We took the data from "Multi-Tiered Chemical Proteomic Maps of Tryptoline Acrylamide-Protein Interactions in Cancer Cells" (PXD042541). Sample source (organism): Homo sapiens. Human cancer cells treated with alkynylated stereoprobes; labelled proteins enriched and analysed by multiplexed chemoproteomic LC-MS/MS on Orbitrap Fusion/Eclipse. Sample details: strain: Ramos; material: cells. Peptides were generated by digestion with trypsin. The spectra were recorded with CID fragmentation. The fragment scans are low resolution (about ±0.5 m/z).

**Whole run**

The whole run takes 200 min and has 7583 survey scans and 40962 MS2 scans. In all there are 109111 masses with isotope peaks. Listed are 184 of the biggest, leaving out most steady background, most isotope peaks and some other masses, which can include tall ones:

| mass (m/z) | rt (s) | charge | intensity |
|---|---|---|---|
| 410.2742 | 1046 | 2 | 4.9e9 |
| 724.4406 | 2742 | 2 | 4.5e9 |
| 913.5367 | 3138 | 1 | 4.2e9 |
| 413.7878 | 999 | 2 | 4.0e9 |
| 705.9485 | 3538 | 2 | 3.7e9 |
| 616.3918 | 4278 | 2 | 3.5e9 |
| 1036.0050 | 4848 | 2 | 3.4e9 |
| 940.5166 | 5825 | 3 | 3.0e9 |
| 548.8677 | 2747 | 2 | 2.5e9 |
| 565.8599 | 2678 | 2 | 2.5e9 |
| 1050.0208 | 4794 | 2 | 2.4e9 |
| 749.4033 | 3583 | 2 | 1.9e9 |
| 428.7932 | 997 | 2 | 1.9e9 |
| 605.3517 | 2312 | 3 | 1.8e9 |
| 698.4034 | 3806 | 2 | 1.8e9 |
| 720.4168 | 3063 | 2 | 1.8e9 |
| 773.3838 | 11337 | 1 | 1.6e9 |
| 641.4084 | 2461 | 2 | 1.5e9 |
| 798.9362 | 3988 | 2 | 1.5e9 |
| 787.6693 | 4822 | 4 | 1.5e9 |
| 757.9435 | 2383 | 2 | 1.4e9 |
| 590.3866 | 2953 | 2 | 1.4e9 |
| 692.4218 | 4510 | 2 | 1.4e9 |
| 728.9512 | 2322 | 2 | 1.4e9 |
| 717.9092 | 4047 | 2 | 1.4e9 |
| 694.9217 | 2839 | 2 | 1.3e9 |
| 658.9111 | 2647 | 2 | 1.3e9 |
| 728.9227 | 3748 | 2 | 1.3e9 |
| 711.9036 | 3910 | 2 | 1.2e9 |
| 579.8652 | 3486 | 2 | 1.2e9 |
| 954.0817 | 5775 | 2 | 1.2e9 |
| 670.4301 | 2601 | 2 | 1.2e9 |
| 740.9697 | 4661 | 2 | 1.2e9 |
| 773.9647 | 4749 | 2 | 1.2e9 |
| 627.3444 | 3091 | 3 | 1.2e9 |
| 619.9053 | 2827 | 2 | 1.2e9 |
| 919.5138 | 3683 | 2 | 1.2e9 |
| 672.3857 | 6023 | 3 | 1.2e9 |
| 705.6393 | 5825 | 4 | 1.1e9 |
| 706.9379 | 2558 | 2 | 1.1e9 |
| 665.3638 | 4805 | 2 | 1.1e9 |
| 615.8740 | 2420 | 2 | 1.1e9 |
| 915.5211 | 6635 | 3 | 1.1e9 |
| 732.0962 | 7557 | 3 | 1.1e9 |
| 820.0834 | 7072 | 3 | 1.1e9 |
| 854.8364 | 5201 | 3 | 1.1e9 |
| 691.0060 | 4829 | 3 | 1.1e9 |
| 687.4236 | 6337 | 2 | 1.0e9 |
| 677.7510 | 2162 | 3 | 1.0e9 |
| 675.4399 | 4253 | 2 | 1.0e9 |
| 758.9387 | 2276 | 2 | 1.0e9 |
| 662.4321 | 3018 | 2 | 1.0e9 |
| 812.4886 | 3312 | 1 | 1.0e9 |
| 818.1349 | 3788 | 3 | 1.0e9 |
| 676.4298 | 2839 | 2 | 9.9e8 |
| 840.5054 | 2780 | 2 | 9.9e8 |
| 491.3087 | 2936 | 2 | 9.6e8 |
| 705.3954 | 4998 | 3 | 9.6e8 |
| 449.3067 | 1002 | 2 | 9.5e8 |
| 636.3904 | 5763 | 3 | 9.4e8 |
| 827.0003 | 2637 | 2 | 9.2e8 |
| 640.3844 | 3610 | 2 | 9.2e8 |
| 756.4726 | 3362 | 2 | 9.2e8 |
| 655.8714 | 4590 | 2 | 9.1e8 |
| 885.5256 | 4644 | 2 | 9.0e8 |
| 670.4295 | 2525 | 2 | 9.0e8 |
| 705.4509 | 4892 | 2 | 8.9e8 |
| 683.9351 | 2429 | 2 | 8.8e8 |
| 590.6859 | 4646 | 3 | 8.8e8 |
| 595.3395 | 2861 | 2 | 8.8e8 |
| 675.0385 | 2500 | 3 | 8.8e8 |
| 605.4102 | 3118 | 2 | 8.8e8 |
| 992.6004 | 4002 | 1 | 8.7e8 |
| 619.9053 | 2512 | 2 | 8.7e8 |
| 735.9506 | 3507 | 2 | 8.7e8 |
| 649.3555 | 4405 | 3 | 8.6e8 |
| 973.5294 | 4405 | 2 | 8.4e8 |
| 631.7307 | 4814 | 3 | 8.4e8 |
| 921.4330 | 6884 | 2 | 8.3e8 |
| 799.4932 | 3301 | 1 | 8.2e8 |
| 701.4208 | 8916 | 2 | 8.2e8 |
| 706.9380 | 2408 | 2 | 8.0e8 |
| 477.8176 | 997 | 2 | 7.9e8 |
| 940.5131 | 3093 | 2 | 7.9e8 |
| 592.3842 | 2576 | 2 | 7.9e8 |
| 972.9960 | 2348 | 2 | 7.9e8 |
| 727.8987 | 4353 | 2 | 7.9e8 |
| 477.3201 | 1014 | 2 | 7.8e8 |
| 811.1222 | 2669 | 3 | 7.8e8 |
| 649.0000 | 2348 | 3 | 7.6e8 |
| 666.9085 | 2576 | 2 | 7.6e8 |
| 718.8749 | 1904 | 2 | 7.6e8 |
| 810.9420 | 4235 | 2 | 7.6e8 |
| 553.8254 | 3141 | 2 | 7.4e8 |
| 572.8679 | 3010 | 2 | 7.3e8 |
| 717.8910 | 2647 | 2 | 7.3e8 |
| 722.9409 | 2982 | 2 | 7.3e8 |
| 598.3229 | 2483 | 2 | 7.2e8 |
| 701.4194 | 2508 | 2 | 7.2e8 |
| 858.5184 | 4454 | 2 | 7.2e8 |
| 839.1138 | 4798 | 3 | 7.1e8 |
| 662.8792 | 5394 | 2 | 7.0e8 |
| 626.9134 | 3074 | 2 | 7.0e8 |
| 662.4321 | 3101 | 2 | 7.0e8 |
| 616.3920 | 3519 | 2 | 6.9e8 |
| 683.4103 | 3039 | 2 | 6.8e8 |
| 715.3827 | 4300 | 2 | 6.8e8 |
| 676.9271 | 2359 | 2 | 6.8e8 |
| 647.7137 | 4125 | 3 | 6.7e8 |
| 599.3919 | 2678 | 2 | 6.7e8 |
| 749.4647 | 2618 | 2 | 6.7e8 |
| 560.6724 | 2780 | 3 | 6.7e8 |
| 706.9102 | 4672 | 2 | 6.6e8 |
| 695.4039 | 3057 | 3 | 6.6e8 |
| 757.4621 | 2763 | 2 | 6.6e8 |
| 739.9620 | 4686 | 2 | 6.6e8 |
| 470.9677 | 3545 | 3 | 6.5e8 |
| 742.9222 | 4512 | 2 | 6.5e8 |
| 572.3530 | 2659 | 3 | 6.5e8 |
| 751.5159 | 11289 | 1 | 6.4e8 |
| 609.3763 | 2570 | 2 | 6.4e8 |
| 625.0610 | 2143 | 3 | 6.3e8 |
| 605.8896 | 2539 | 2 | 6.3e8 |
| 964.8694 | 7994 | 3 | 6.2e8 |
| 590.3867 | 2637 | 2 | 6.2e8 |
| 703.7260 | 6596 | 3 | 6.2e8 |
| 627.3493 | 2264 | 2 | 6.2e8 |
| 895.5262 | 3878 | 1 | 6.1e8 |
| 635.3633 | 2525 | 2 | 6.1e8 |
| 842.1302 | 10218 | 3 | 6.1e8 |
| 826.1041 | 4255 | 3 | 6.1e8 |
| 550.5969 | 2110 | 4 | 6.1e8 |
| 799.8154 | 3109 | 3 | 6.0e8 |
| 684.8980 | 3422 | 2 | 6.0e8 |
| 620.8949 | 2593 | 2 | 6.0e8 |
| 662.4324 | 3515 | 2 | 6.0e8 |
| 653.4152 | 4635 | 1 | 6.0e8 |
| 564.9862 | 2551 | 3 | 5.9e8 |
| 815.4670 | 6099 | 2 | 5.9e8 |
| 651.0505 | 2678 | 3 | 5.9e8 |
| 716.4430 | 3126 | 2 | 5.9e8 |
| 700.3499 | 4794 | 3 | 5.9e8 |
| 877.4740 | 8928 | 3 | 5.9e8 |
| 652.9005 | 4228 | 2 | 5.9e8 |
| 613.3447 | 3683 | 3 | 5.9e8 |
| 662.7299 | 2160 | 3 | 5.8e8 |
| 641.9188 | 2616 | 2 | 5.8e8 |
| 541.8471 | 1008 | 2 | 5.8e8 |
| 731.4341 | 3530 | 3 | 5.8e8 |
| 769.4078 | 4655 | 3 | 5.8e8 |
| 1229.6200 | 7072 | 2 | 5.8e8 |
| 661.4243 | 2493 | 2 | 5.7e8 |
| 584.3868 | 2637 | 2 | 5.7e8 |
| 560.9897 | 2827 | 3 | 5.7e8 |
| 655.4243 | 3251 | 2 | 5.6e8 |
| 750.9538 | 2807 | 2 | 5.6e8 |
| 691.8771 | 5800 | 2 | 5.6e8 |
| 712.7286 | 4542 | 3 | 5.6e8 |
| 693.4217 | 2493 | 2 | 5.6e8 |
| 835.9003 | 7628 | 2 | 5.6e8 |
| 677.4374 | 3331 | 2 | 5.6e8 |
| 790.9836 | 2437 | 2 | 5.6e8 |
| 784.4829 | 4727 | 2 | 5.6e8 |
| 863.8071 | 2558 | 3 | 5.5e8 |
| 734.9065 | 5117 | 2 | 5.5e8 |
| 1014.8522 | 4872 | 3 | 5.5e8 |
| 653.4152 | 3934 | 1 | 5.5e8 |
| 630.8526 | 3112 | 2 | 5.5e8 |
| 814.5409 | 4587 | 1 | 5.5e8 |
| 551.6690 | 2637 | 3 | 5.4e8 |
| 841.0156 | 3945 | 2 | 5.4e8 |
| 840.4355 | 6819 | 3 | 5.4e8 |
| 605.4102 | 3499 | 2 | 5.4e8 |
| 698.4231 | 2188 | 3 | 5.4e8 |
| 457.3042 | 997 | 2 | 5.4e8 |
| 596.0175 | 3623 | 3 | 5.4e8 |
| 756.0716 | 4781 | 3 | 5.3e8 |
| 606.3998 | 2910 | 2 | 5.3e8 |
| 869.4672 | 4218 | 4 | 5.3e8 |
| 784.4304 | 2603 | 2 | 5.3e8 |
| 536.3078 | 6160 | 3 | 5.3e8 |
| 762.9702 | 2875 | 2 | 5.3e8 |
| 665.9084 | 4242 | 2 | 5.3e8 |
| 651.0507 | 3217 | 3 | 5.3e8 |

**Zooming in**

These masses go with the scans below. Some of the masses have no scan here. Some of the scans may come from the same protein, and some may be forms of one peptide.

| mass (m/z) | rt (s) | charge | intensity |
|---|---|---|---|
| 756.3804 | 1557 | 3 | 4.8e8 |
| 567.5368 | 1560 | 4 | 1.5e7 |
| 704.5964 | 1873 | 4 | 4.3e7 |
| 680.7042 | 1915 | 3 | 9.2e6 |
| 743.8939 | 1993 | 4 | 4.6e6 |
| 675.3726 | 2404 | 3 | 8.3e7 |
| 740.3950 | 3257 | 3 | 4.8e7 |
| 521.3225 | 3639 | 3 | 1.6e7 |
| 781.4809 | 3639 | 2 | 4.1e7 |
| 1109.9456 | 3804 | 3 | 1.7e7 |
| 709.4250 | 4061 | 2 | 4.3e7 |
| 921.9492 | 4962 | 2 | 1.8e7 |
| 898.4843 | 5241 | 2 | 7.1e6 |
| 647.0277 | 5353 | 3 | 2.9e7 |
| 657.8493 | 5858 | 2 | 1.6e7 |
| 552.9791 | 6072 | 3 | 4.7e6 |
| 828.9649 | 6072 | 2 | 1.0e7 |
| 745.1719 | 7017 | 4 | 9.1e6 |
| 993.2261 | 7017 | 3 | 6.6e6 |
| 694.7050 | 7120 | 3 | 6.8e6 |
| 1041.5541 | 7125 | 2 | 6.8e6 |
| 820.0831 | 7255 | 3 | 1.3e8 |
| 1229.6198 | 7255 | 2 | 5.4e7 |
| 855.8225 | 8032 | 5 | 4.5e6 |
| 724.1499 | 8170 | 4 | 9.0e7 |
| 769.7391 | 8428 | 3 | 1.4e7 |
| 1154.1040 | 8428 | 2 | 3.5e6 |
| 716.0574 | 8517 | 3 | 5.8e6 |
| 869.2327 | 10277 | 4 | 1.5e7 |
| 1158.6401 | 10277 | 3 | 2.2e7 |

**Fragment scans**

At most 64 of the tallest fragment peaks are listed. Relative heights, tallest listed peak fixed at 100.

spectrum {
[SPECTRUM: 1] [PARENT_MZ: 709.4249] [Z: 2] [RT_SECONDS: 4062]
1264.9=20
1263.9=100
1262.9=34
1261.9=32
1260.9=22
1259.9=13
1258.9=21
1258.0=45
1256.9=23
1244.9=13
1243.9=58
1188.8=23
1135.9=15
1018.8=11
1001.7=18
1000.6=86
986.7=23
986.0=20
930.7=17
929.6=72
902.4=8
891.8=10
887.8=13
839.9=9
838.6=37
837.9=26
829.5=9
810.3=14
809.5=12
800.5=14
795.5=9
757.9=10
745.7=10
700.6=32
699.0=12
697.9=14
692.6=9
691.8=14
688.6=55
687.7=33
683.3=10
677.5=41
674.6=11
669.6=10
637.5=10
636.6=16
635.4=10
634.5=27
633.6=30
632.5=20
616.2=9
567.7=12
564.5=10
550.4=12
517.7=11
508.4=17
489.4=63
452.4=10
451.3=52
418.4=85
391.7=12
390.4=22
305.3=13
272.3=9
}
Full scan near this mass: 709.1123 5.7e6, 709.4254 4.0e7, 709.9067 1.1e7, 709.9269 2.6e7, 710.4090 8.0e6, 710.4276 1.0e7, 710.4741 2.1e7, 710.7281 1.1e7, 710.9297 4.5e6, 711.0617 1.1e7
Hits:
1. [TMTpro]-LAPTLSQLDR [secure, 98%]
From: Activating signal cointegrator 1 complex subunit 2 (ASCC2, Q9H1I8)
Peaks accounted for: {"929.6": "y8", "1000.6": "y9 +A", "418.4": "b1 +[TMTpro]-L", "489.4": "b2 +A", "687.7": "b4 +PT", "800.5": "b5 +L", "887.8": "b6 +S", "1243.9": "b9 +QLD", "669.6": "b4-H2O", "390.4": "a1", "700.6": "parent-H2O^2+", "930.7": "y8 13C", "1001.7": "y9 13C", "1244.9": "b9 13C"}

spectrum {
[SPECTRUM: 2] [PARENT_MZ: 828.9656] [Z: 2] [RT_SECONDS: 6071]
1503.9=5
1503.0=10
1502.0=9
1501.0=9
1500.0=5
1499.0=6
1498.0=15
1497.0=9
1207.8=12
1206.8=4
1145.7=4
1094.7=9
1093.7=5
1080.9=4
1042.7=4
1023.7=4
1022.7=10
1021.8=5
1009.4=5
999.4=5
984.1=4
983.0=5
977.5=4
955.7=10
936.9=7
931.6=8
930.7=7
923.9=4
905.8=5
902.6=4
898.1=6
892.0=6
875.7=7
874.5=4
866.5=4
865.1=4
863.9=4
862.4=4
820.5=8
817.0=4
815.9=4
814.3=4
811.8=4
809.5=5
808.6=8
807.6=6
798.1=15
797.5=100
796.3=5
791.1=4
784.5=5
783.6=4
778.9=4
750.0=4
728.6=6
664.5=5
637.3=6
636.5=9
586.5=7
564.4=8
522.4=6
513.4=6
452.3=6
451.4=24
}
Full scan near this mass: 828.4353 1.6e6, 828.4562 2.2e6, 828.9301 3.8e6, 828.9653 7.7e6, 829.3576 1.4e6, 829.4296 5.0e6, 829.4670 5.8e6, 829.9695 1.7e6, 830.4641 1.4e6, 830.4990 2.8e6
Hits:
1. [TMTpro]-SEDFFYIK[TMTpro] [probable, 90%]
From: Leucine zipper putative tumor suppressor 1 (LZTS1, Q9Y250)
Peaks accounted for: {"451.4": "y1 +K[TMTpro]", "564.4": "y2 +I", "874.5": "y4 +FY", "1021.8": "y5 +F", "636.5": "b3 +[TMTpro]-SED", "783.6": "b4 +F", "930.7": "b5 +F", "1093.7": "b6 +Y", "1206.8": "b7 +I", "902.6": "a5", "452.3": "y1 13C"}

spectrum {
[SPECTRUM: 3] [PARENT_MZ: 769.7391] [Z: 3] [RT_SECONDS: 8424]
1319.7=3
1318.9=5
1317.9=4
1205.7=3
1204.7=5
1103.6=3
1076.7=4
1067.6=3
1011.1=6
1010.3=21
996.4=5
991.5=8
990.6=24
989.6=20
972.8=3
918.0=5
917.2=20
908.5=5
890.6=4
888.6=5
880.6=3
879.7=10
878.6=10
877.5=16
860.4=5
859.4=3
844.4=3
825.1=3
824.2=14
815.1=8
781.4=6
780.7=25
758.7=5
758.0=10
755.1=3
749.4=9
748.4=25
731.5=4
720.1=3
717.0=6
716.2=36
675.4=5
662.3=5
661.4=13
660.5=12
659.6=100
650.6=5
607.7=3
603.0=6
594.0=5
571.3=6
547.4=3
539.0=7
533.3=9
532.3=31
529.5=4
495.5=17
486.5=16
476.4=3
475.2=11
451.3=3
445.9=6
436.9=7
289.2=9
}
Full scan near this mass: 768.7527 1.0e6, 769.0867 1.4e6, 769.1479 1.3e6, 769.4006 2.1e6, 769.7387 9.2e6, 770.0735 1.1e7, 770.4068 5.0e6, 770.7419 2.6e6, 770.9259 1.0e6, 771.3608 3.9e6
Hits:
1. [TMTpro]-ELQNTVSQLLESEGWNR [secure, 99%]
From: tRNA methyltransferase 10 homolog C (TRMT10C, Q7L0Y3)
Peaks accounted for: {"289.2": "y2 +NR", "475.2": "y3 +W", "532.3": "y4 +G", "661.4": "y5 +E", "748.4": "y6 +S", "877.5": "y7 +E", "990.6": "y8 +L", "1103.6": "y9 +L", "547.4": "b2 +[TMTpro]-EL", "675.4": "b3 +Q", "890.6": "b5 +NT", "989.6": "b6 +V", "1076.7": "b7 +S", "1204.7": "b8 +Q", "603.0": "b8^2+", "1317.9": "b9 +L", "659.6": "b9^2+", "716.2": "b10^2+ +L", "780.7": "b11^2+ +E", "824.2": "b12^2+ +S", "888.6": "b13^2+ +E", "917.2": "b14^2+ +G", "1010.3": "b15^2+ +W", "859.4": "y7-H2O", "594.0": "b8-H2O^2+", "815.1": "b12-H2O^2+", "879.7": "b13-H2O^2+", "495.5": "b6^2+ or y8^2+", "476.4": "y3 13C", "533.3": "y4 13C", "662.3": "y5 13C", "749.4": "y6 13C", "878.6": "y7 13C", "991.5": "y8 13C", "1205.7": "b8 13C"}

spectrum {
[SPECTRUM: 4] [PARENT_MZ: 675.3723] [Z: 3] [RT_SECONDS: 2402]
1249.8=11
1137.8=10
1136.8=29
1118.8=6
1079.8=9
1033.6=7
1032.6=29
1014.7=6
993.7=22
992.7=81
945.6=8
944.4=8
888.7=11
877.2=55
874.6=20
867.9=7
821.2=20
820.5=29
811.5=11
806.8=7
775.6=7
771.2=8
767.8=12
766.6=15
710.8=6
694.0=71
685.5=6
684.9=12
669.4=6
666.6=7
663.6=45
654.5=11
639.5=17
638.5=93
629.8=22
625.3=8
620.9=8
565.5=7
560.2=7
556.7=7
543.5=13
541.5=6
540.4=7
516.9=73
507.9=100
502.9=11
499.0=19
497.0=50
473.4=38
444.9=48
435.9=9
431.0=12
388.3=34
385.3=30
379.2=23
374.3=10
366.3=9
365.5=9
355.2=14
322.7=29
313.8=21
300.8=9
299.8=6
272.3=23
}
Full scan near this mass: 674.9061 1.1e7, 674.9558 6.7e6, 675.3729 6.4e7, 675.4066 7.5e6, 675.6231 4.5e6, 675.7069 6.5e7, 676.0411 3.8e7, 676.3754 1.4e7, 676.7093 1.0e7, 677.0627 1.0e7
Hits:
1. [TMTpro]-THTMLGSPEQPGVIPR [secure, 99%]
From: Kinesin-like protein KIF22 (KIF22, Q14807)
Peaks accounted for: {"272.3": "y2 +PR", "385.3": "y3 +I", "638.5": "y6 +PGV", "766.6": "y7 +Q", "992.7": "y9 +PE", "497.0": "y9^2+", "1079.8": "y10 +S", "1136.8": "y11 +G", "1249.8": "y12 +L", "625.3": "y12^2+", "543.5": "b2 +[TMTpro]-TH", "322.7": "b3^2+ +T", "775.6": "b4 +M", "388.3": "b4^2+", "888.7": "b5 +L", "444.9": "b5^2+", "945.6": "b6 +G", "473.4": "b6^2+", "1032.6": "b7 +S", "516.9": "b7^2+", "565.5": "b8^2+ +P", "629.8": "b9^2+ +E", "694.0": "b10^2+ +Q", "771.2": "b12^2+ +PG", "820.5": "b13^2+ +V", "877.2": "b14^2+ +I", "1118.8": "y11-H2O", "1014.7": "b7-H2O", "620.9": "b9-H2O^2+", "811.5": "b13-H2O^2+", "639.5": "y6 13C", "993.7": "y9 13C", "1033.6": "b7 13C", "1137.8": "y11 13C"}

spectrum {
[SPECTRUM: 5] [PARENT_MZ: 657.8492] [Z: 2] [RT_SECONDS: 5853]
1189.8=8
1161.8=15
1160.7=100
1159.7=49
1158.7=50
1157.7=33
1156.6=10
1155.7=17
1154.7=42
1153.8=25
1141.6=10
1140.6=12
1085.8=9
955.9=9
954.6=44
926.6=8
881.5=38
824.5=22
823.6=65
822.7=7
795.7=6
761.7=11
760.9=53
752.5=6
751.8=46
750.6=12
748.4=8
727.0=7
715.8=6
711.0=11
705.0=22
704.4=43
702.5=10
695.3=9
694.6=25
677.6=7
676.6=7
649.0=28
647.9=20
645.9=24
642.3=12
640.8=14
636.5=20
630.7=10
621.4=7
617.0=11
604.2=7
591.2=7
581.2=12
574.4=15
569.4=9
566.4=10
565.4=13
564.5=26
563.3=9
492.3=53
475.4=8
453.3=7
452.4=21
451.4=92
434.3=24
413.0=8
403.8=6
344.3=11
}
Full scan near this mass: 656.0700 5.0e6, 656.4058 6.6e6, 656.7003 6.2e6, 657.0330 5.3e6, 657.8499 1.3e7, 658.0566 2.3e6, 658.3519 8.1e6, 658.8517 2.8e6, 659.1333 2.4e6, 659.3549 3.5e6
Hits:
1. [TMTpro]-EFIEMWR [secure, 98%]
From: tRNA methyltransferase 10 homolog C (TRMT10C, Q7L0Y3)
Peaks accounted for: {"492.3": "y3 +MWR", "621.4": "y4 +E", "881.5": "y6 +FI", "434.3": "b1 +[TMTpro]-E", "694.6": "b3 +FI", "823.6": "b4 +E", "954.6": "b5 +M", "1140.6": "b6 +W", "344.3": "y2-NH3", "475.4": "y3-NH3", "676.6": "b3-H2O", "926.6": "a5", "649.0": "parent-H2O^2+", "824.5": "b4 13C", "1141.6": "b6 13C"}

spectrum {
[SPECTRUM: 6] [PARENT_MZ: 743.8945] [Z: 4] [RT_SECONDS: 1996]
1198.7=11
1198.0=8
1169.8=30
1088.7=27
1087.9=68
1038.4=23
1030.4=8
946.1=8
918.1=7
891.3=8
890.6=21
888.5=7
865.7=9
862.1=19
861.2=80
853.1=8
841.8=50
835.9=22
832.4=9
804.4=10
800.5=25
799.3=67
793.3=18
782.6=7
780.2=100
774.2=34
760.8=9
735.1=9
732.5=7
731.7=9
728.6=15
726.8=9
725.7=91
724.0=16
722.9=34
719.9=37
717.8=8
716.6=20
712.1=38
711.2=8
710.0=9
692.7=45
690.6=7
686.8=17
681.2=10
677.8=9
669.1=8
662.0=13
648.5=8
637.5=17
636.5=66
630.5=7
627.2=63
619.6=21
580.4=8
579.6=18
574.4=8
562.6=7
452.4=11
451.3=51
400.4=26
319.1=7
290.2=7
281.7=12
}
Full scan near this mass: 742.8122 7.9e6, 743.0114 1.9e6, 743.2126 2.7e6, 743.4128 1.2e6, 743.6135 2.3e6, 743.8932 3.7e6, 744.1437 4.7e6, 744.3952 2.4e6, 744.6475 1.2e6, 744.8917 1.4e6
Hits:
1. NSSYVHGGLDSNGK[TMTpro]PADAVYGQK[TMTpro] [secure, 99%]
From: Ras GTPase-activating protein-binding protein 1 (G3BP1, Q13283)
Peaks accounted for: {"451.3": "y1 +K[TMTpro]", "579.6": "y2 +Q", "290.2": "y2^2+", "636.5": "y3 +G", "799.3": "y4 +Y", "400.4": "y4^2+", "619.6": "y12^3+", "648.5": "y13^3+ +S", "1030.4": "b10", "861.2": "b14^2+", "574.4": "b14^3+", "630.5": "b16^3+ +PA", "669.1": "b17^3+ +D", "1038.4": "b18^2+ +A", "692.7": "b18^3+", "1087.9": "b19^2+ +V", "725.7": "b19^3+", "1198.0": "b21^2+ +YG", "782.6": "y4-NH3", "452.4": "y1 13C", "580.4": "y2 13C", "637.5": "y3 13C"}

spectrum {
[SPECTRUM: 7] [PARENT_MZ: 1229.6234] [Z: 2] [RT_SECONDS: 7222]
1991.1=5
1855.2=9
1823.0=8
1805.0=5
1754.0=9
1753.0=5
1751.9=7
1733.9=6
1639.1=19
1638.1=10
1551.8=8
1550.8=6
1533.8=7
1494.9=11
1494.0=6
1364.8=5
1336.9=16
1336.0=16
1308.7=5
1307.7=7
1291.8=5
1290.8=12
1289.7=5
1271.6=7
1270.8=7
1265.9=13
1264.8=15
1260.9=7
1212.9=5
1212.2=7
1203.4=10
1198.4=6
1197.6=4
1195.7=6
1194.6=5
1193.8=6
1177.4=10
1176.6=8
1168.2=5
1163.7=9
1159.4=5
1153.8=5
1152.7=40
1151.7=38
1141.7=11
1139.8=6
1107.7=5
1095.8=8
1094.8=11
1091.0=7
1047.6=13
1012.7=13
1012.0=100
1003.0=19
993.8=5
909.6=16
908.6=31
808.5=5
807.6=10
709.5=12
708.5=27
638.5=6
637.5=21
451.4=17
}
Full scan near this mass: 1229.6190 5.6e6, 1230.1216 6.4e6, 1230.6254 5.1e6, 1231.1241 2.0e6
Hits:
1. YDSAPATDGSGTALGWTVAWK[TMTpro] [secure, 99%]
From: Streptavidin (P22629, Streptomyces avidinii), a common contaminant
Peaks accounted for: {"451.4": "y1 +K[TMTpro]", "637.5": "y2 +W", "708.5": "y3 +A", "807.6": "y4 +V", "908.6": "y5 +T", "1094.8": "y6 +W", "1151.7": "y7 +G", "1264.8": "y8 +L", "1336.0": "y9 +A", "1494.0": "y11 +GT", "1638.1": "y13 +GS", "1012.0": "y17^2+", "1307.7": "b14", "1364.8": "b15 +G", "1550.8": "b16 +W", "1176.6": "b13-H2O", "1289.7": "b14-H2O", "1733.9": "b18-NH3", "638.5": "y2 13C", "709.5": "y3 13C", "808.5": "y4 13C", "909.6": "y5 13C", "1095.8": "y6 13C", "1265.9": "y8 13C", "1308.7": "b14 13C", "1336.9": "y9 13C", "1551.8": "b16 13C"}

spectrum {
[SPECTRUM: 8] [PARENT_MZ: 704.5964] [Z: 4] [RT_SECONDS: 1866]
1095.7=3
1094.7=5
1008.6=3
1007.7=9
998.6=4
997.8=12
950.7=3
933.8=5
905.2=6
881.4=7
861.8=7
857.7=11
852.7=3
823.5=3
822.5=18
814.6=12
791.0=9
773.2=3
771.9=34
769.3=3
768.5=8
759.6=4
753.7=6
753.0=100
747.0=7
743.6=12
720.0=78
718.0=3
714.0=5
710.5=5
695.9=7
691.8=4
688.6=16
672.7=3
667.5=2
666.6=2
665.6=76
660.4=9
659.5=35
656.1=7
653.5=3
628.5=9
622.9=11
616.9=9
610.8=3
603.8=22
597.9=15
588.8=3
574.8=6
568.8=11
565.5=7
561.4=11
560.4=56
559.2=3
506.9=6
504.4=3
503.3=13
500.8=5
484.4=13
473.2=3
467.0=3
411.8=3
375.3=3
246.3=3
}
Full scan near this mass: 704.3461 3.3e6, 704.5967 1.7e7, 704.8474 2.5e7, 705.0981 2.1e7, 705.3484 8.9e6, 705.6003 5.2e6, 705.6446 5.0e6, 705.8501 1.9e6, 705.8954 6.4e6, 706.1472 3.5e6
Hits:
1. [TMTpro]-NNYRN[Deamidated]AHSATTWSGQYVGGAEAR [uncertain, 45%]
2. [TMTpro]-N[Deamidated]NYRNAHSATTWSGQYVGGAEAR [outside chance, 30%]
3. [TMTpro]-NN[Deamidated]YRNAHSATTWSGQYVGGAEAR [outside chance, 15%]
4. [TMTpro]-NNYR[Deamidated]NAHSATTWSGQYVGGAEAR [outside chance, 5%]
From: Streptavidin (P22629, Streptomyces avidinii), a common contaminant
Fragments explained for the leading candidate: {"246.3": "y2 +AR", "375.3": "y3 +E", "503.3": "y5 +GA", "560.4": "y6 +G", "659.5": "y7 +V", "822.5": "y8 +Y", "411.8": "y8^2+", "950.7": "y9 +Q", "1007.7": "y10 +G", "1094.7": "y11 +S", "484.4": "b5^2+", "718.0": "b10^2+", "861.8": "b12^2+ +TW", "905.2": "b13^2+ +S", "603.8": "b13^3+", "997.8": "b15^2+ +GQ", "665.6": "b15^3+", "720.0": "b16^3+ +Y", "753.0": "b17^3+ +V", "771.9": "b18^3+ +G", "791.0": "b19^3+ +G", "814.6": "b20^3+ +A", "857.7": "b21^3+ +E", "622.9": "b14^3+ or b8-H2O^2+", "561.4": "y6 13C", "660.4": "y7 13C", "823.5": "y8 13C", "1008.6": "y10 13C", "1095.7": "y11 13C"}

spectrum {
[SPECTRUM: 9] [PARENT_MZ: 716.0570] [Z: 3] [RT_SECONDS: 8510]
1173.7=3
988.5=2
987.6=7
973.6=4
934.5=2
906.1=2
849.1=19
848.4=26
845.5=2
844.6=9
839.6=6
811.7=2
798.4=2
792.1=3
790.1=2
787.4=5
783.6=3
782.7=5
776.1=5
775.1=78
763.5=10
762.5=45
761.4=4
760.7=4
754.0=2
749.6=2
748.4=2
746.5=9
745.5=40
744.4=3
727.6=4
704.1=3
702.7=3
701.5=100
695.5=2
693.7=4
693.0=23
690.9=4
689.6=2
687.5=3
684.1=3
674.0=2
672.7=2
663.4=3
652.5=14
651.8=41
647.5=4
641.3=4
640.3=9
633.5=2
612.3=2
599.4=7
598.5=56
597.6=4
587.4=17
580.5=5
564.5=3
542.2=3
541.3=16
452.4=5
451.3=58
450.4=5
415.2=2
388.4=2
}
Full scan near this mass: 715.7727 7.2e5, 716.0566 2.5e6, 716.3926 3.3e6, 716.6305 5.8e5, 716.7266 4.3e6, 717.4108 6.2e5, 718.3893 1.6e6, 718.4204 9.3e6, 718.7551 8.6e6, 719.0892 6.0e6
Hits:
1. [TMTpro]-ADGDVPQWEVFFK[TMTpro] [secure, 99%]
From: Protein artemis (DCLRE1C, Q96SD1)
Peaks accounted for: {"451.3": "y1 +K[TMTpro]", "598.5": "y2 +F", "745.5": "y3 +F", "844.6": "y4 +V", "973.6": "y5 +E", "693.0": "y8^2+ +PQW", "663.4": "b4", "762.5": "b5 +V", "987.6": "b7 +PQ", "1173.7": "b8 +W", "587.4": "b8^2+", "651.8": "b9^2+ +E", "701.5": "b10^2+ +V", "775.1": "b11^2+ +F", "848.4": "b12^2+ +F", "452.4": "y1 13C", "599.4": "y2 13C", "746.5": "y3 13C", "763.5": "b5 13C", "845.5": "y4 13C", "988.5": "b7 13C"}

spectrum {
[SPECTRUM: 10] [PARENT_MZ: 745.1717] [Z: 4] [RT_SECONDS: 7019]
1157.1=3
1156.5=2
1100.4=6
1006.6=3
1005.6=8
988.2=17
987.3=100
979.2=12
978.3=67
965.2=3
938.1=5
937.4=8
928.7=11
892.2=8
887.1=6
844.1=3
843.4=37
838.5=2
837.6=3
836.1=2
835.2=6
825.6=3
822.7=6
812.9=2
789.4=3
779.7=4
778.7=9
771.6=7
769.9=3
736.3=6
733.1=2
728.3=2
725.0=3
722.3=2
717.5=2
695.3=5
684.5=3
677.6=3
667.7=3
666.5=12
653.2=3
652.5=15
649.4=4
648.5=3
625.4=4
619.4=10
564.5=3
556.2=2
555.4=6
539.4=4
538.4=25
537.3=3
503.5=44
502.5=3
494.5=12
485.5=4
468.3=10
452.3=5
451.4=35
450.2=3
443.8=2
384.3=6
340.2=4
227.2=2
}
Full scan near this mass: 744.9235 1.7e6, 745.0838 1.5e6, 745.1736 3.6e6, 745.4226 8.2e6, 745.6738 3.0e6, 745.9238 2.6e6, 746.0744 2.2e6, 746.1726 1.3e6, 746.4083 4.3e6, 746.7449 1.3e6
Hits:
1. [TMTpro]-VALSGLDVYAHNVETVPELQSK[TMTpro] [probable, 95%]
From: Lipoyl synthase, mitochondrial (LIAS, O43766)
Peaks accounted for: {"451.4": "y1 +K[TMTpro]", "538.4": "y2 +S", "666.5": "y3 +Q", "1005.6": "y6 +PEL", "503.5": "y6^2+", "843.4": "y12^2+", "822.7": "b13^2+", "887.1": "b14^2+ +E", "987.3": "b16^2+ +TV", "648.5": "y3-H2O", "928.7": "b15-H2O^2+", "978.3": "b16-H2O^2+", "452.3": "y1 13C", "539.4": "y2 13C", "1006.6": "y6 13C"}

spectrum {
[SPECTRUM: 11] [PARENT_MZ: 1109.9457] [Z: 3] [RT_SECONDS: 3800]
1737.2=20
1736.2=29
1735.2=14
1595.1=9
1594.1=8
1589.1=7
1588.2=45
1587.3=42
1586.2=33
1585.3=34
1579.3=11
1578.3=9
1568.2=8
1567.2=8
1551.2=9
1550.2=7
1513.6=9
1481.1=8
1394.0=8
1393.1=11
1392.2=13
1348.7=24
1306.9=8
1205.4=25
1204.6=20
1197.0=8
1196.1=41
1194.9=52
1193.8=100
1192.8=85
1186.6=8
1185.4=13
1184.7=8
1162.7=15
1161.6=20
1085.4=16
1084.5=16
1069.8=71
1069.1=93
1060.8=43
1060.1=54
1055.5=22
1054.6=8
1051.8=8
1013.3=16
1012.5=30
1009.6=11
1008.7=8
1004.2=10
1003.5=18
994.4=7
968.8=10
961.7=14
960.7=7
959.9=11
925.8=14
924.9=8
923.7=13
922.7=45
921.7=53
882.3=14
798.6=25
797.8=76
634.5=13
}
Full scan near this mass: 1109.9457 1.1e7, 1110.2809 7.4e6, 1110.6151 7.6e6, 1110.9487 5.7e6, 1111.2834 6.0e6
Hits:
1. [TMTpro]-NQSPTEAEK[TMTpro]PASSSLPSSPPPQLLTR [probable, 90%]
From: Nuclear pore complex protein Nup88 (NUP88, Q99567)
Peaks accounted for: {"921.7": "y8", "1008.7": "y9 +S", "1192.8": "y11 +PS", "1567.2": "y15", "1735.2": "y17 +PA", "1084.5": "y18^2+ +K[TMTpro]", "634.5": "b3 +[TMTpro]-NQS", "961.7": "b6 +PTE", "1161.6": "b8 +AE", "1594.1": "b9 +K[TMTpro]", "797.8": "b9^2+", "968.8": "b13^2+", "1069.1": "b15^2+ +SL", "959.9": "b13-H2O^2+", "1162.7": "b8 13C", "1568.2": "y15 13C", "1595.1": "b9 13C"}

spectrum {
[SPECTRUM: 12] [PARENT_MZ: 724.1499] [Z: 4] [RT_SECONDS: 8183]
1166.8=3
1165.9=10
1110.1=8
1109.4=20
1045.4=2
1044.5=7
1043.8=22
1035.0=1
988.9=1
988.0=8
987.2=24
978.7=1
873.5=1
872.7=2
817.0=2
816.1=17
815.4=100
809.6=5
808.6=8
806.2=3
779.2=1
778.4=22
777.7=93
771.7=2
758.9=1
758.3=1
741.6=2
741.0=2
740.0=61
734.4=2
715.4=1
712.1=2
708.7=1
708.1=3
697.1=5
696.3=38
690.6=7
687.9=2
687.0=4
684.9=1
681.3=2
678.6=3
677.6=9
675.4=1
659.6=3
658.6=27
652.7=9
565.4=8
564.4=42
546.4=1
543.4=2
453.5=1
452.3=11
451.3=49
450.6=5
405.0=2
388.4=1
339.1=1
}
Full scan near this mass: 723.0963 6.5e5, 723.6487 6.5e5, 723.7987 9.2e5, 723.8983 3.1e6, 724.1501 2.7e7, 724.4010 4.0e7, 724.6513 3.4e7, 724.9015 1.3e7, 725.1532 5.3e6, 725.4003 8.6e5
Hits: unknown

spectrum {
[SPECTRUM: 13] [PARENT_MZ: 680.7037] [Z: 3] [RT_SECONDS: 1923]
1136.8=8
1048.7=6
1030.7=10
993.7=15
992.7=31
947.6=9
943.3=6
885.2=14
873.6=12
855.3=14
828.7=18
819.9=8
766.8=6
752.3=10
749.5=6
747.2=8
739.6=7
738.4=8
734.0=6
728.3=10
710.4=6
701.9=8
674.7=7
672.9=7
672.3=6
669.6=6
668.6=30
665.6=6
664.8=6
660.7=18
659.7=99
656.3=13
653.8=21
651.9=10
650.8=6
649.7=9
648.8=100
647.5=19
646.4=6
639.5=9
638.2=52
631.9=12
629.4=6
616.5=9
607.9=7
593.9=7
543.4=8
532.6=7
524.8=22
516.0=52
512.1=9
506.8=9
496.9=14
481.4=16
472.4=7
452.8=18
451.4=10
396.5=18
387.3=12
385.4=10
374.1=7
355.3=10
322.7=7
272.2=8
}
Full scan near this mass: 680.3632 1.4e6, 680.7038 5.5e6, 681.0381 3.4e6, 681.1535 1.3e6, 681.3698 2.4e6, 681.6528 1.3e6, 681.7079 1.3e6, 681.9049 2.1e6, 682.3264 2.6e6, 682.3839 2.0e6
Relative to scan 4, this peptide measures about 15.99 Da heavier. Shared peaks include that scan's b2, b3^2+, y2, y3, y9 and y9^2+. Moved by the same mass, divided by the ion's charge: scan 4's b4^2+ to 396.5, b5^2+ to 452.8, b6^2+ to 481.4, b7 to 1048.7, b7^2+ to 524.8.
Hits:
1. [TMTpro]-THTM[Oxidation]LGSPEQPGVIPR [secure, 99%]
From: Kinesin-like protein KIF22 (KIF22, Q14807)
Peaks accounted for: {"272.2": "y2 +PR", "385.4": "y3 +I", "992.7": "y9", "496.9": "y9^2+", "543.4": "b2 +[TMTpro]-TH", "322.7": "b3^2+ +T", "396.5": "b4^2+ +M[Oxidation]", "452.8": "b5^2+ +L", "481.4": "b6^2+ +G", "1048.7": "b7 +S", "524.8": "b7^2+", "701.9": "b10^2+ +PEQ", "828.7": "b13^2+ +PGV", "885.2": "b14^2+ +I", "1030.7": "b7-H2O", "616.5": "y12-H2O^2+ or a3", "638.2": "y6 or b9^2+", "993.7": "y9 13C"}

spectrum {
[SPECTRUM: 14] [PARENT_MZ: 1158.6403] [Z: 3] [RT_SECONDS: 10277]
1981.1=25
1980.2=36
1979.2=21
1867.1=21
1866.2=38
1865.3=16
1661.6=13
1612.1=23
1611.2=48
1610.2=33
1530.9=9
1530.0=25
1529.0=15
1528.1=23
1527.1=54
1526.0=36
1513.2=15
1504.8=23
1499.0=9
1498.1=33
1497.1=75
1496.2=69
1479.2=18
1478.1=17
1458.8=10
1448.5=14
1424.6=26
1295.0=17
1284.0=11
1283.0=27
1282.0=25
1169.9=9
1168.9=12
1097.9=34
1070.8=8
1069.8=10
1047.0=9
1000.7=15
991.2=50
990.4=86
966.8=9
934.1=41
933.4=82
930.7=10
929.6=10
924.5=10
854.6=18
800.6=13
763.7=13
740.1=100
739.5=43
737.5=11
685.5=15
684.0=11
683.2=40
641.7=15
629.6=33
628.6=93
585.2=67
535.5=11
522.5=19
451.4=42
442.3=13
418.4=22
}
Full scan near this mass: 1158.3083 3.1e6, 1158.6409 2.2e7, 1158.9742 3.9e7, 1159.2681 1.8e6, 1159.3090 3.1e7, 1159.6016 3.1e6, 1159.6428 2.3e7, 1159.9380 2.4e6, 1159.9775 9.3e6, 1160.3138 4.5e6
Hits:
1. [TMTpro]-LPIPESQVITINPELPVEEAAEDYAK[TMTpro] [secure, 99%]
From: 6-phosphogluconolactonase (PGLS, O95336)
Peaks accounted for: {"451.4": "y1 +K[TMTpro]", "522.5": "y2 +A", "685.5": "y3 +Y", "800.6": "y4 +D", "929.6": "y5 +E", "1000.7": "y6 +A", "1526.0": "y11", "763.7": "y11^2+", "1865.3": "y14 +PEL", "933.4": "y14^2+", "1979.2": "y15 +N", "990.4": "y15^2+", "1047.0": "y16^2+ +I", "418.4": "b1 +[TMTpro]-L", "628.6": "b3 +PI", "1069.8": "b7", "535.5": "b7^2+", "1168.9": "b8 +V", "585.2": "b8^2+", "1282.0": "b9 +I", "641.7": "b9^2+", "1496.2": "b11 +TI", "1610.2": "b12 +N", "1478.1": "b11-H2O", "1479.2": "b11-NH3", "629.6": "b3 13C", "1070.8": "b7 13C", "1169.9": "b8 13C", "1497.1": "b11 13C"}

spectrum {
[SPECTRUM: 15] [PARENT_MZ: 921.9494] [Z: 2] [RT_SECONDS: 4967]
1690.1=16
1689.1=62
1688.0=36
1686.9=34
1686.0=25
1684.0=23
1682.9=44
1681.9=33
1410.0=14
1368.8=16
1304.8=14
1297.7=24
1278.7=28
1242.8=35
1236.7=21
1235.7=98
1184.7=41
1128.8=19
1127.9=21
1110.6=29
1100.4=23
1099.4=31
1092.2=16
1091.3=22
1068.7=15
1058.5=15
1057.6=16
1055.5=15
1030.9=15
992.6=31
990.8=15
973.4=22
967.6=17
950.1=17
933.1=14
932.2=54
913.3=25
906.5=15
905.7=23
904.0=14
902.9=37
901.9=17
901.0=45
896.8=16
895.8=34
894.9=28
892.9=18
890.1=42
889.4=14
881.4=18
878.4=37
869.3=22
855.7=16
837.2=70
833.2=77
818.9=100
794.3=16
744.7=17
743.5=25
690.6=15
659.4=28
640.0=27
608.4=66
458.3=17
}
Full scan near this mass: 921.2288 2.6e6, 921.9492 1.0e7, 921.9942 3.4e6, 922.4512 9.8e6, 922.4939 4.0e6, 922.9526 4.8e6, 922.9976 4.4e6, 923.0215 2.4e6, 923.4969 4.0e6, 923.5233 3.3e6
Hits:
1. [TMTpro]-GMDSC[Carbamidomethyl]SLEIANWR [secure, 99%]
From: Kinesin-like protein KIF22 (KIF22, Q14807)
Peaks accounted for: {"659.4": "y5", "1235.7": "y10", "608.4": "b3 +[TMTpro]-GMD", "1055.5": "b7", "1184.7": "b8 +E", "1297.7": "b9 +I", "1368.8": "b10 +A", "458.3": "y3-NH3", "913.3": "parent-H2O^2+", "1236.7": "y10 13C"}

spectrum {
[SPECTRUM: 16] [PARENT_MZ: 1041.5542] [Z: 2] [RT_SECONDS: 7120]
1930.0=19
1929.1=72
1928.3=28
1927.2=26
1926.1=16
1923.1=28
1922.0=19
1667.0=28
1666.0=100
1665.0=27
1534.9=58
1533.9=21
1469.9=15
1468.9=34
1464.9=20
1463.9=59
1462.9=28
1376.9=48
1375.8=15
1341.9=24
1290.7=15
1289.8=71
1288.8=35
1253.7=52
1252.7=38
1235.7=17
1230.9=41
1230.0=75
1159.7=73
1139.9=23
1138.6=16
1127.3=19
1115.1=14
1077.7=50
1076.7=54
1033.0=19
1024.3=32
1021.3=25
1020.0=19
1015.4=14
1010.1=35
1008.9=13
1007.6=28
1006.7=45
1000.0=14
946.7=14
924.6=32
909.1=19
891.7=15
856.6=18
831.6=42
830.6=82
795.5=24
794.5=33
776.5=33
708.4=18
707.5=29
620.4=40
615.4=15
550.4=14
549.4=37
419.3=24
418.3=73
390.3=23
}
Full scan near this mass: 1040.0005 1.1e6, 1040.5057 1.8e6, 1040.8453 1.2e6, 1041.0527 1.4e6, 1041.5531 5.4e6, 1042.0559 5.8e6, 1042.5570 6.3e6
Hits:
1. [TMTpro]-IMASSPDMDLATVSALR [secure, 99%]
From: Pyrroline-5-carboxylate reductase 1, mitochondrial (PYCR1, P32322)
Peaks accounted for: {"830.6": "y8", "1076.7": "y10 +MD", "1288.8": "y12 +PD", "1375.8": "y13 +S", "1462.9": "y14 +S", "1533.9": "y15 +A", "1665.0": "y16 +M", "418.3": "b1 +[TMTpro]-I", "549.4": "b2 +M", "620.4": "b3 +A", "707.5": "b4 +S", "794.5": "b5 +S", "891.7": "b6 +P", "1006.7": "b7 +D", "1252.7": "b9 +MD", "776.5": "b5-H2O", "390.3": "a1", "419.3": "b1 13C", "550.4": "b2 13C", "831.6": "y8 13C", "1007.6": "b7 13C"}

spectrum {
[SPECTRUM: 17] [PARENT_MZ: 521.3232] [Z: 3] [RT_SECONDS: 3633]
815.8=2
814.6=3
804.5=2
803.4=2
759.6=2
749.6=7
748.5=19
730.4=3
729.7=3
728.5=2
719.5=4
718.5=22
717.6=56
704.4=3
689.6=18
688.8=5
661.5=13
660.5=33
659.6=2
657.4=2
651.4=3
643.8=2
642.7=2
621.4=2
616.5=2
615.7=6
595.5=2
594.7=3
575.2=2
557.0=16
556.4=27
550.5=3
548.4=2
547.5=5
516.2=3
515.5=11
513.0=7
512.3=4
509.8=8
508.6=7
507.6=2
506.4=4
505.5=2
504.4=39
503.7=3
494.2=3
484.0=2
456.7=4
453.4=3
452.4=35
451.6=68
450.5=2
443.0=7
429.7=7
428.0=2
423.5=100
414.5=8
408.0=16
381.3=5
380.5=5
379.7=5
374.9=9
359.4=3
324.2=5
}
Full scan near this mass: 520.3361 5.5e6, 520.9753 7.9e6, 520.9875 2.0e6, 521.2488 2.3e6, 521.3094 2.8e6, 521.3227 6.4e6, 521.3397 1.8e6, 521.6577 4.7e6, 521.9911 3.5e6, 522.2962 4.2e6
Hits:
1. [TMTpro]-ELLGPPEAK[TMTpro] [secure, 99%]
From: Kinesin-like protein KIF22 (KIF22, Q14807)
Peaks accounted for: {"748.5": "y4", "374.9": "y4^2+", "423.5": "y5^2+ +P", "508.6": "y7^2+ +LG", "547.5": "b2 +[TMTpro]-EL", "660.5": "b3 +L", "717.6": "b4 +G", "814.6": "b5 +P", "408.0": "b5^2+", "504.4": "y2-H2O", "451.6": "y6^2+ or y1", "515.5": "parent-H2O^3+", "548.4": "b2 13C", "661.5": "b3 13C", "718.5": "b4 13C", "749.6": "y4 13C"}

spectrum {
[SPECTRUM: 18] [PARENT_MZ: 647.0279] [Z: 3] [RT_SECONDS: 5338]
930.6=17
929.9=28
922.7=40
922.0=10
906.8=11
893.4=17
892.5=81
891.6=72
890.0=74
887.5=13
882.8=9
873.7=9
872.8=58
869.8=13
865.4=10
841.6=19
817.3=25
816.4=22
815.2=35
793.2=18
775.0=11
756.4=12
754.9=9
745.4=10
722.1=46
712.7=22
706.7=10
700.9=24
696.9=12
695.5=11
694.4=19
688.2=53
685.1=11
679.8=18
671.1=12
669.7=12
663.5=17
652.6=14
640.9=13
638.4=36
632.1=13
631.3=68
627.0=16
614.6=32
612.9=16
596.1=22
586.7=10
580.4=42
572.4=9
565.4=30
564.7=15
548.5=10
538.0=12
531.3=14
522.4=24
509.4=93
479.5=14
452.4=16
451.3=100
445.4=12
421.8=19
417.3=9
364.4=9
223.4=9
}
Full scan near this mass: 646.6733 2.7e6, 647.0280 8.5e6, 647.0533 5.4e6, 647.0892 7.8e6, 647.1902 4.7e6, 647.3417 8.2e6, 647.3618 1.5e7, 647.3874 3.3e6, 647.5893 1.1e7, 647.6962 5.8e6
Hits:
1. [TMTpro]-LYLIDLAGSEDNRR [secure, 98%]
From: Kinesin-like protein KIF22 (KIF22, Q14807)
Peaks accounted for: {"445.4": "y3 +NRR", "223.4": "y3^2+", "417.3": "y7^2+", "509.4": "y9^2+ +LA", "679.8": "y12^2+ +LID", "694.4": "b3 +[TMTpro]-LYL", "922.7": "b5 +ID", "695.5": "b3 13C"}

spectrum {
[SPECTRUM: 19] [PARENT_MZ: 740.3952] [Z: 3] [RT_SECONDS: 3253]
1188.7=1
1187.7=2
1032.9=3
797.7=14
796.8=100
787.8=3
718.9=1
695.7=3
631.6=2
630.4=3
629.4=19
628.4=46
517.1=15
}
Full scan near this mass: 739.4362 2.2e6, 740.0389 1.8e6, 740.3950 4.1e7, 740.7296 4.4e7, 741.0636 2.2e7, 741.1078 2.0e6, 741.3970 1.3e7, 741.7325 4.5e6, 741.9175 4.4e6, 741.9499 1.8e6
Hits:
1. [TMTpro]-LRPFVDGTAGASDPPC[Carbamidomethyl]VR [uncertain, 60%]
From: Kinesin-like protein KIF22 (KIF22, Q14807), if the peptide is right
Peaks accounted for: {"628.4": "y5", "1187.7": "y12", "1032.9": "b6", "517.1": "b6^2+", "695.7": "b11^2+", "796.8": "b13^2+ +SD", "787.8": "b13-H2O^2+", "629.4": "y5 13C", "1188.7": "y12 13C"}

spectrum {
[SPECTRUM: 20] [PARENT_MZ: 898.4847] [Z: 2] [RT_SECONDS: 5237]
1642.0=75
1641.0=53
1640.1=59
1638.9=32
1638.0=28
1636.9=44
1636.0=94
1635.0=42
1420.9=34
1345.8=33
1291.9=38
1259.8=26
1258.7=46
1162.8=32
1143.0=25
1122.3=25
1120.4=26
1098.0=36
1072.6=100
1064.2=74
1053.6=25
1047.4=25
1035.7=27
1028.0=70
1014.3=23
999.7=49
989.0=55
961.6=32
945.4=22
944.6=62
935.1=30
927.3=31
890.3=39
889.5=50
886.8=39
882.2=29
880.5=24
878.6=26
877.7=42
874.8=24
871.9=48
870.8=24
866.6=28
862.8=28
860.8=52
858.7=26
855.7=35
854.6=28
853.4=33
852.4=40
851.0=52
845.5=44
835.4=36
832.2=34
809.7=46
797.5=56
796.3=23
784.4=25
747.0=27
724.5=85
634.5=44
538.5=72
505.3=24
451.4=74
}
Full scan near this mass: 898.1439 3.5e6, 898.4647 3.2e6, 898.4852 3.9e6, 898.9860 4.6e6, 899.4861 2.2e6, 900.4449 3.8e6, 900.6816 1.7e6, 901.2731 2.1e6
Hits:
1. [TMTpro]-AEEYFQWSK[TMTpro] [secure, 99%]
From: Protein artemis (DCLRE1C, Q96SD1)
Peaks accounted for: {"451.4": "y1 +K[TMTpro]", "538.5": "y2 +S", "724.5": "y3 +W", "852.4": "y4 +Q", "999.7": "y5 +F", "1162.8": "y6 +Y", "1291.9": "y7 +E", "1420.9": "y8 +E", "505.3": "b2 +[TMTpro]-AE", "634.5": "b3 +E", "797.5": "b4 +Y", "944.6": "b5 +F", "1072.6": "b6 +Q", "1258.7": "b7 +W", "1345.8": "b8 +S", "889.5": "parent-H2O^2+", "1259.8": "b7 13C"}

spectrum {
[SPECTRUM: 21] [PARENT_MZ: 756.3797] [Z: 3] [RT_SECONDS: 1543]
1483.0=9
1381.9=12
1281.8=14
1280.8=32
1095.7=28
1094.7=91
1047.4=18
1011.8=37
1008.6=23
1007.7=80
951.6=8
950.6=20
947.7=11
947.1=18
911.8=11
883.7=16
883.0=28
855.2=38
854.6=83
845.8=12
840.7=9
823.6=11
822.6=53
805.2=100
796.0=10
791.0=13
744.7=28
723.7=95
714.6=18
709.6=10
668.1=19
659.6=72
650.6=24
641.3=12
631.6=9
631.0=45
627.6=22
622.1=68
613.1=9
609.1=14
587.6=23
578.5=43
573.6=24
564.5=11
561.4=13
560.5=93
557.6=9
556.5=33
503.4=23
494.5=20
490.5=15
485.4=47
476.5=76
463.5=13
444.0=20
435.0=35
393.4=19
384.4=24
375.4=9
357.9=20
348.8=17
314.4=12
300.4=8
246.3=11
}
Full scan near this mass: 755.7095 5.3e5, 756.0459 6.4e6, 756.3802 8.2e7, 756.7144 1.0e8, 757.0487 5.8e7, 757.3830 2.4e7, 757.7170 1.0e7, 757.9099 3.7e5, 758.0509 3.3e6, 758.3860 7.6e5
Hits:
1. [TMTpro]-NAHSATTWSGQYVGGAEAR [secure, 99%]
From: Streptavidin (P22629, Streptomyces avidinii), a common contaminant
Peaks accounted for: {"246.3": "y2 +AR", "375.4": "y3 +E", "503.4": "y5 +GA", "560.5": "y6 +G", "659.6": "y7 +V", "822.6": "y8 +Y", "950.6": "y9 +Q", "1007.7": "y10 +G", "1094.7": "y11 +S", "1280.8": "y12 +W", "641.3": "y12^2+", "1381.9": "y13 +T", "1483.0": "y14 +T", "490.5": "b2 +[TMTpro]-NA", "627.6": "b3 +H", "314.4": "b3^2+", "357.9": "b4^2+ +S", "393.4": "b5^2+ +A", "444.0": "b6^2+ +T", "494.5": "b7^2+ +T", "587.6": "b8^2+ +W", "631.0": "b9^2+ +S", "723.7": "b11^2+ +GQ", "805.2": "b12^2+ +Y", "854.6": "b13^2+ +V", "883.0": "b14^2+ +G", "911.8": "b15^2+ +G", "947.1": "b16^2+ +A", "1011.8": "b17^2+ +E", "1047.4": "b18^2+ +A", "622.1": "b9-H2O^2+", "650.6": "b10-H2O^2+", "845.8": "b13-H2O^2+", "485.4": "y5-H2O or b7-H2O^2+", "714.6": "b4 or b11-H2O^2+", "561.4": "y6 13C", "823.6": "y8 13C", "951.6": "y9 13C", "1008.6": "y10 13C", "1095.7": "y11 13C", "1281.8": "y12 13C"}

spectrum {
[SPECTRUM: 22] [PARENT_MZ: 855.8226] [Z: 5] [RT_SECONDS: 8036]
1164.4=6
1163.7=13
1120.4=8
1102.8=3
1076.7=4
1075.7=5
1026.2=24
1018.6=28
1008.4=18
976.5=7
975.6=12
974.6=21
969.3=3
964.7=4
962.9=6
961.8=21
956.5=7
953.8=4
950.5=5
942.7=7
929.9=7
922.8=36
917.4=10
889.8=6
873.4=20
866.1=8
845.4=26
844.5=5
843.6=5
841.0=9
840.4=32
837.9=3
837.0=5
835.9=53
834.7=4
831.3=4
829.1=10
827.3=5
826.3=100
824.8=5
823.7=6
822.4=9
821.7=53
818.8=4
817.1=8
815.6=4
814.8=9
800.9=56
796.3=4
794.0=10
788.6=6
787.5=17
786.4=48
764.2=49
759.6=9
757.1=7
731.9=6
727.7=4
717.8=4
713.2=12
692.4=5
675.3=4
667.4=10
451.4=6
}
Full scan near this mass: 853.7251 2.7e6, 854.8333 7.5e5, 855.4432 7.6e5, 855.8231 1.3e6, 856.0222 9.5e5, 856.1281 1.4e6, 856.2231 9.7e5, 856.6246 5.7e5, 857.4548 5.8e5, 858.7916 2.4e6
Hits:
1. [TMTpro]-ERPEISPPSDFEHTIHVGFDAVTGEFTGMPEQWAR as its M+1 isotope [probable, 85%]
From: Serine/threonine-protein kinase PAK 2 (PAK2, Q13177)
Peaks accounted for: {"786.4": "y6", "917.4": "y7 +M", "974.6": "y8 +G", "1075.7": "y9 +T", "840.4": "y15^2+", "845.4": "b12^2+", "759.6": "b17^3+", "866.1": "b20^3+ +GFD", "922.8": "b22^3+ +AV", "1163.7": "b29^3+", "787.5": "y6 13C", "975.6": "y8 13C", "1076.7": "y9 13C"}

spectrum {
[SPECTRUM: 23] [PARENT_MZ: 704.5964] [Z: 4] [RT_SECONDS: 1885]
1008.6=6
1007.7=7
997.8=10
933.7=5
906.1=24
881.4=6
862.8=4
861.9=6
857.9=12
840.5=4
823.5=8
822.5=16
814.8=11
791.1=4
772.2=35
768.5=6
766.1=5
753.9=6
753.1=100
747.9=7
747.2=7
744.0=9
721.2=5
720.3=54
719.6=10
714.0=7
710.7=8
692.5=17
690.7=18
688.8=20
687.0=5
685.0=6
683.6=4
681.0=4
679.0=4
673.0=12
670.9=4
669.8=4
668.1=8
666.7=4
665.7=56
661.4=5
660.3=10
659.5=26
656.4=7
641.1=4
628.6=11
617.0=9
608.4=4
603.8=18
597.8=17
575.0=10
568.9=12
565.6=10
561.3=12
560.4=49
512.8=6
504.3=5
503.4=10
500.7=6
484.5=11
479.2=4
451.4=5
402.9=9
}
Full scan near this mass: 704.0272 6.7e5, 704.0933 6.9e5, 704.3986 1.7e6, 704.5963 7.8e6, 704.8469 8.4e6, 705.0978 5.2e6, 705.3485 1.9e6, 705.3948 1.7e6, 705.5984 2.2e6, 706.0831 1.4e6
Hits:
1. [TMTpro]-N[Deamidated]NYRNAHSATTWSGQYVGGAEAR [uncertain, 40%]
2. [TMTpro]-NNYRN[Deamidated]AHSATTWSGQYVGGAEAR [outside chance, 30%]
3. [TMTpro]-NN[Deamidated]YRNAHSATTWSGQYVGGAEAR [outside chance, 20%]
From: Streptavidin (P22629, Streptomyces avidinii), a common contaminant
Fragments explained for the leading candidate: {"503.4": "y5", "560.4": "y6 +G", "659.5": "y7 +V", "822.5": "y8 +Y", "1007.7": "y10 +GQ", "641.1": "y12^2+ +WS", "484.5": "b5^2+", "575.0": "b12^3+", "603.8": "b13^3+ +S", "997.8": "b15^2+ +GQ", "665.7": "b15^3+", "753.1": "b17^3+ +YV", "772.2": "b18^3+ +G", "814.8": "b20^3+ +GA", "561.3": "y6 13C", "660.3": "y7 13C", "823.5": "y8 13C"}

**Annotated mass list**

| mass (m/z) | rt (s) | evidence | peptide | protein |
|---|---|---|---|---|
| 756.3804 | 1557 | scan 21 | [TMTpro]-NAHSATTWSGQYVGGAEAR | Streptavidin (P22629) of Streptomyces avidinii, a contaminant |
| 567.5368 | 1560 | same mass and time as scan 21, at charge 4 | [TMTpro]-NAHSATTWSGQYVGGAEAR | Streptavidin (P22629) of Streptomyces avidinii, a contaminant |
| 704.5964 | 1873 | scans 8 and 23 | [TMTpro]-NNYRN[Deamidated]AHSATTWSGQYVGGAEAR (site uncertain) | Streptavidin (P22629) of Streptomyces avidinii, a contaminant |
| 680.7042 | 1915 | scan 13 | [TMTpro]-THTM[Oxidation]LGSPEQPGVIPR | KIF22 |
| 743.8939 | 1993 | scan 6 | NSSYVHGGLDSNGK[TMTpro]PADAVYGQK[TMTpro] | G3BP1 |
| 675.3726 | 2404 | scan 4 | [TMTpro]-THTMLGSPEQPGVIPR | KIF22 |
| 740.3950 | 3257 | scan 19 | [TMTpro]-LRPFVDGTAGASDPPC[Carbamidomethyl]VR (uncertain) | KIF22, if the peptide is right |
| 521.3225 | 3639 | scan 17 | [TMTpro]-ELLGPPEAK[TMTpro] | KIF22 |
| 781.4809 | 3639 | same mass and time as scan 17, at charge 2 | [TMTpro]-ELLGPPEAK[TMTpro] | KIF22 |
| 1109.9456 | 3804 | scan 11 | [TMTpro]-NQSPTEAEK[TMTpro]PASSSLPSSPPPQLLTR | NUP88 |
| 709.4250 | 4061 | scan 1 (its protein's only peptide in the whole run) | [TMTpro]-LAPTLSQLDR | ASCC2 (rests on one peptide) |
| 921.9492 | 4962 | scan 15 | [TMTpro]-GMDSC[Carbamidomethyl]SLEIANWR | KIF22 |
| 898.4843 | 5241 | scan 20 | [TMTpro]-AEEYFQWSK[TMTpro] | DCLRE1C |
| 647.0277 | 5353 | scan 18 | [TMTpro]-LYLIDLAGSEDNRR | KIF22 |
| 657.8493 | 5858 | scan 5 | [TMTpro]-EFIEMWR | TRMT10C |
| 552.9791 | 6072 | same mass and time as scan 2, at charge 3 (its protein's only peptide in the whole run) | [TMTpro]-SEDFFYIK[TMTpro] | LZTS1 (rests on one peptide) |
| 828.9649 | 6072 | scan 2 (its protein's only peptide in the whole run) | [TMTpro]-SEDFFYIK[TMTpro] | LZTS1 (rests on one peptide) |
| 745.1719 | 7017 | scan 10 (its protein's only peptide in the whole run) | [TMTpro]-VALSGLDVYAHNVETVPELQSK[TMTpro] | LIAS (rests on one peptide) |
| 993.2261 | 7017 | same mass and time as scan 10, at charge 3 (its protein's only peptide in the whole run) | [TMTpro]-VALSGLDVYAHNVETVPELQSK[TMTpro] | LIAS (rests on one peptide) |
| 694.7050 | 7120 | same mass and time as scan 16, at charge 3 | [TMTpro]-IMASSPDMDLATVSALR | PYCR1 |
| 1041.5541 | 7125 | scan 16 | [TMTpro]-IMASSPDMDLATVSALR | PYCR1 |
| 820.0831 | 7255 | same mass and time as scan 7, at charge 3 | YDSAPATDGSGTALGWTVAWK[TMTpro] | Streptavidin (P22629) of Streptomyces avidinii, a contaminant |
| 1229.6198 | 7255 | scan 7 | YDSAPATDGSGTALGWTVAWK[TMTpro] | Streptavidin (P22629) of Streptomyces avidinii, a contaminant |
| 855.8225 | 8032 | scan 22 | [TMTpro]-ERPEISPPSDFEHTIHVGFDAVTGEFTGMPEQWAR as its M+1 isotope | PAK2 |
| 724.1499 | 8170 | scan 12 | not assigned | - |
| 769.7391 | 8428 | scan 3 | [TMTpro]-ELQNTVSQLLESEGWNR | TRMT10C |
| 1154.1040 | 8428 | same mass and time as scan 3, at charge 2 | [TMTpro]-ELQNTVSQLLESEGWNR | TRMT10C |
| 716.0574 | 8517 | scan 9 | [TMTpro]-ADGDVPQWEVFFK[TMTpro] | DCLRE1C |
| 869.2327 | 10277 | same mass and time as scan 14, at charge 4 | [TMTpro]-LPIPESQVITINPELPVEEAAEDYAK[TMTpro] | PGLS |
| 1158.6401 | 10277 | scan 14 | [TMTpro]-LPIPESQVITINPELPVEEAAEDYAK[TMTpro] | PGLS |

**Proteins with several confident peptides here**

- Scans 3 and 5: 2 peptides of tRNA methyltransferase 10 homolog C (TRMT10C, Q7L0Y3). These scans cover residues 96-102 and 219-235 of its 403 residues.
- Scans 4, 13, 15, 17 and 18: 4 peptides of Kinesin-like protein KIF22 (KIF22, Q14807). These scans cover residues 68-80, 134-149, 270-283 and 392-400 of its 665 residues. Scan 19 may belong here too.
- Scans 7, 8, 21 and 23: 3 peptides of Streptavidin (P22629, Streptomyces avidinii), a common contaminant. These scans cover residues 84-127 of its 183 residues.
- Scans 9 and 20: 2 peptides of Protein artemis (DCLRE1C, Q96SD1). These scans cover residues 261-269 and 482-494 of its 692 residues.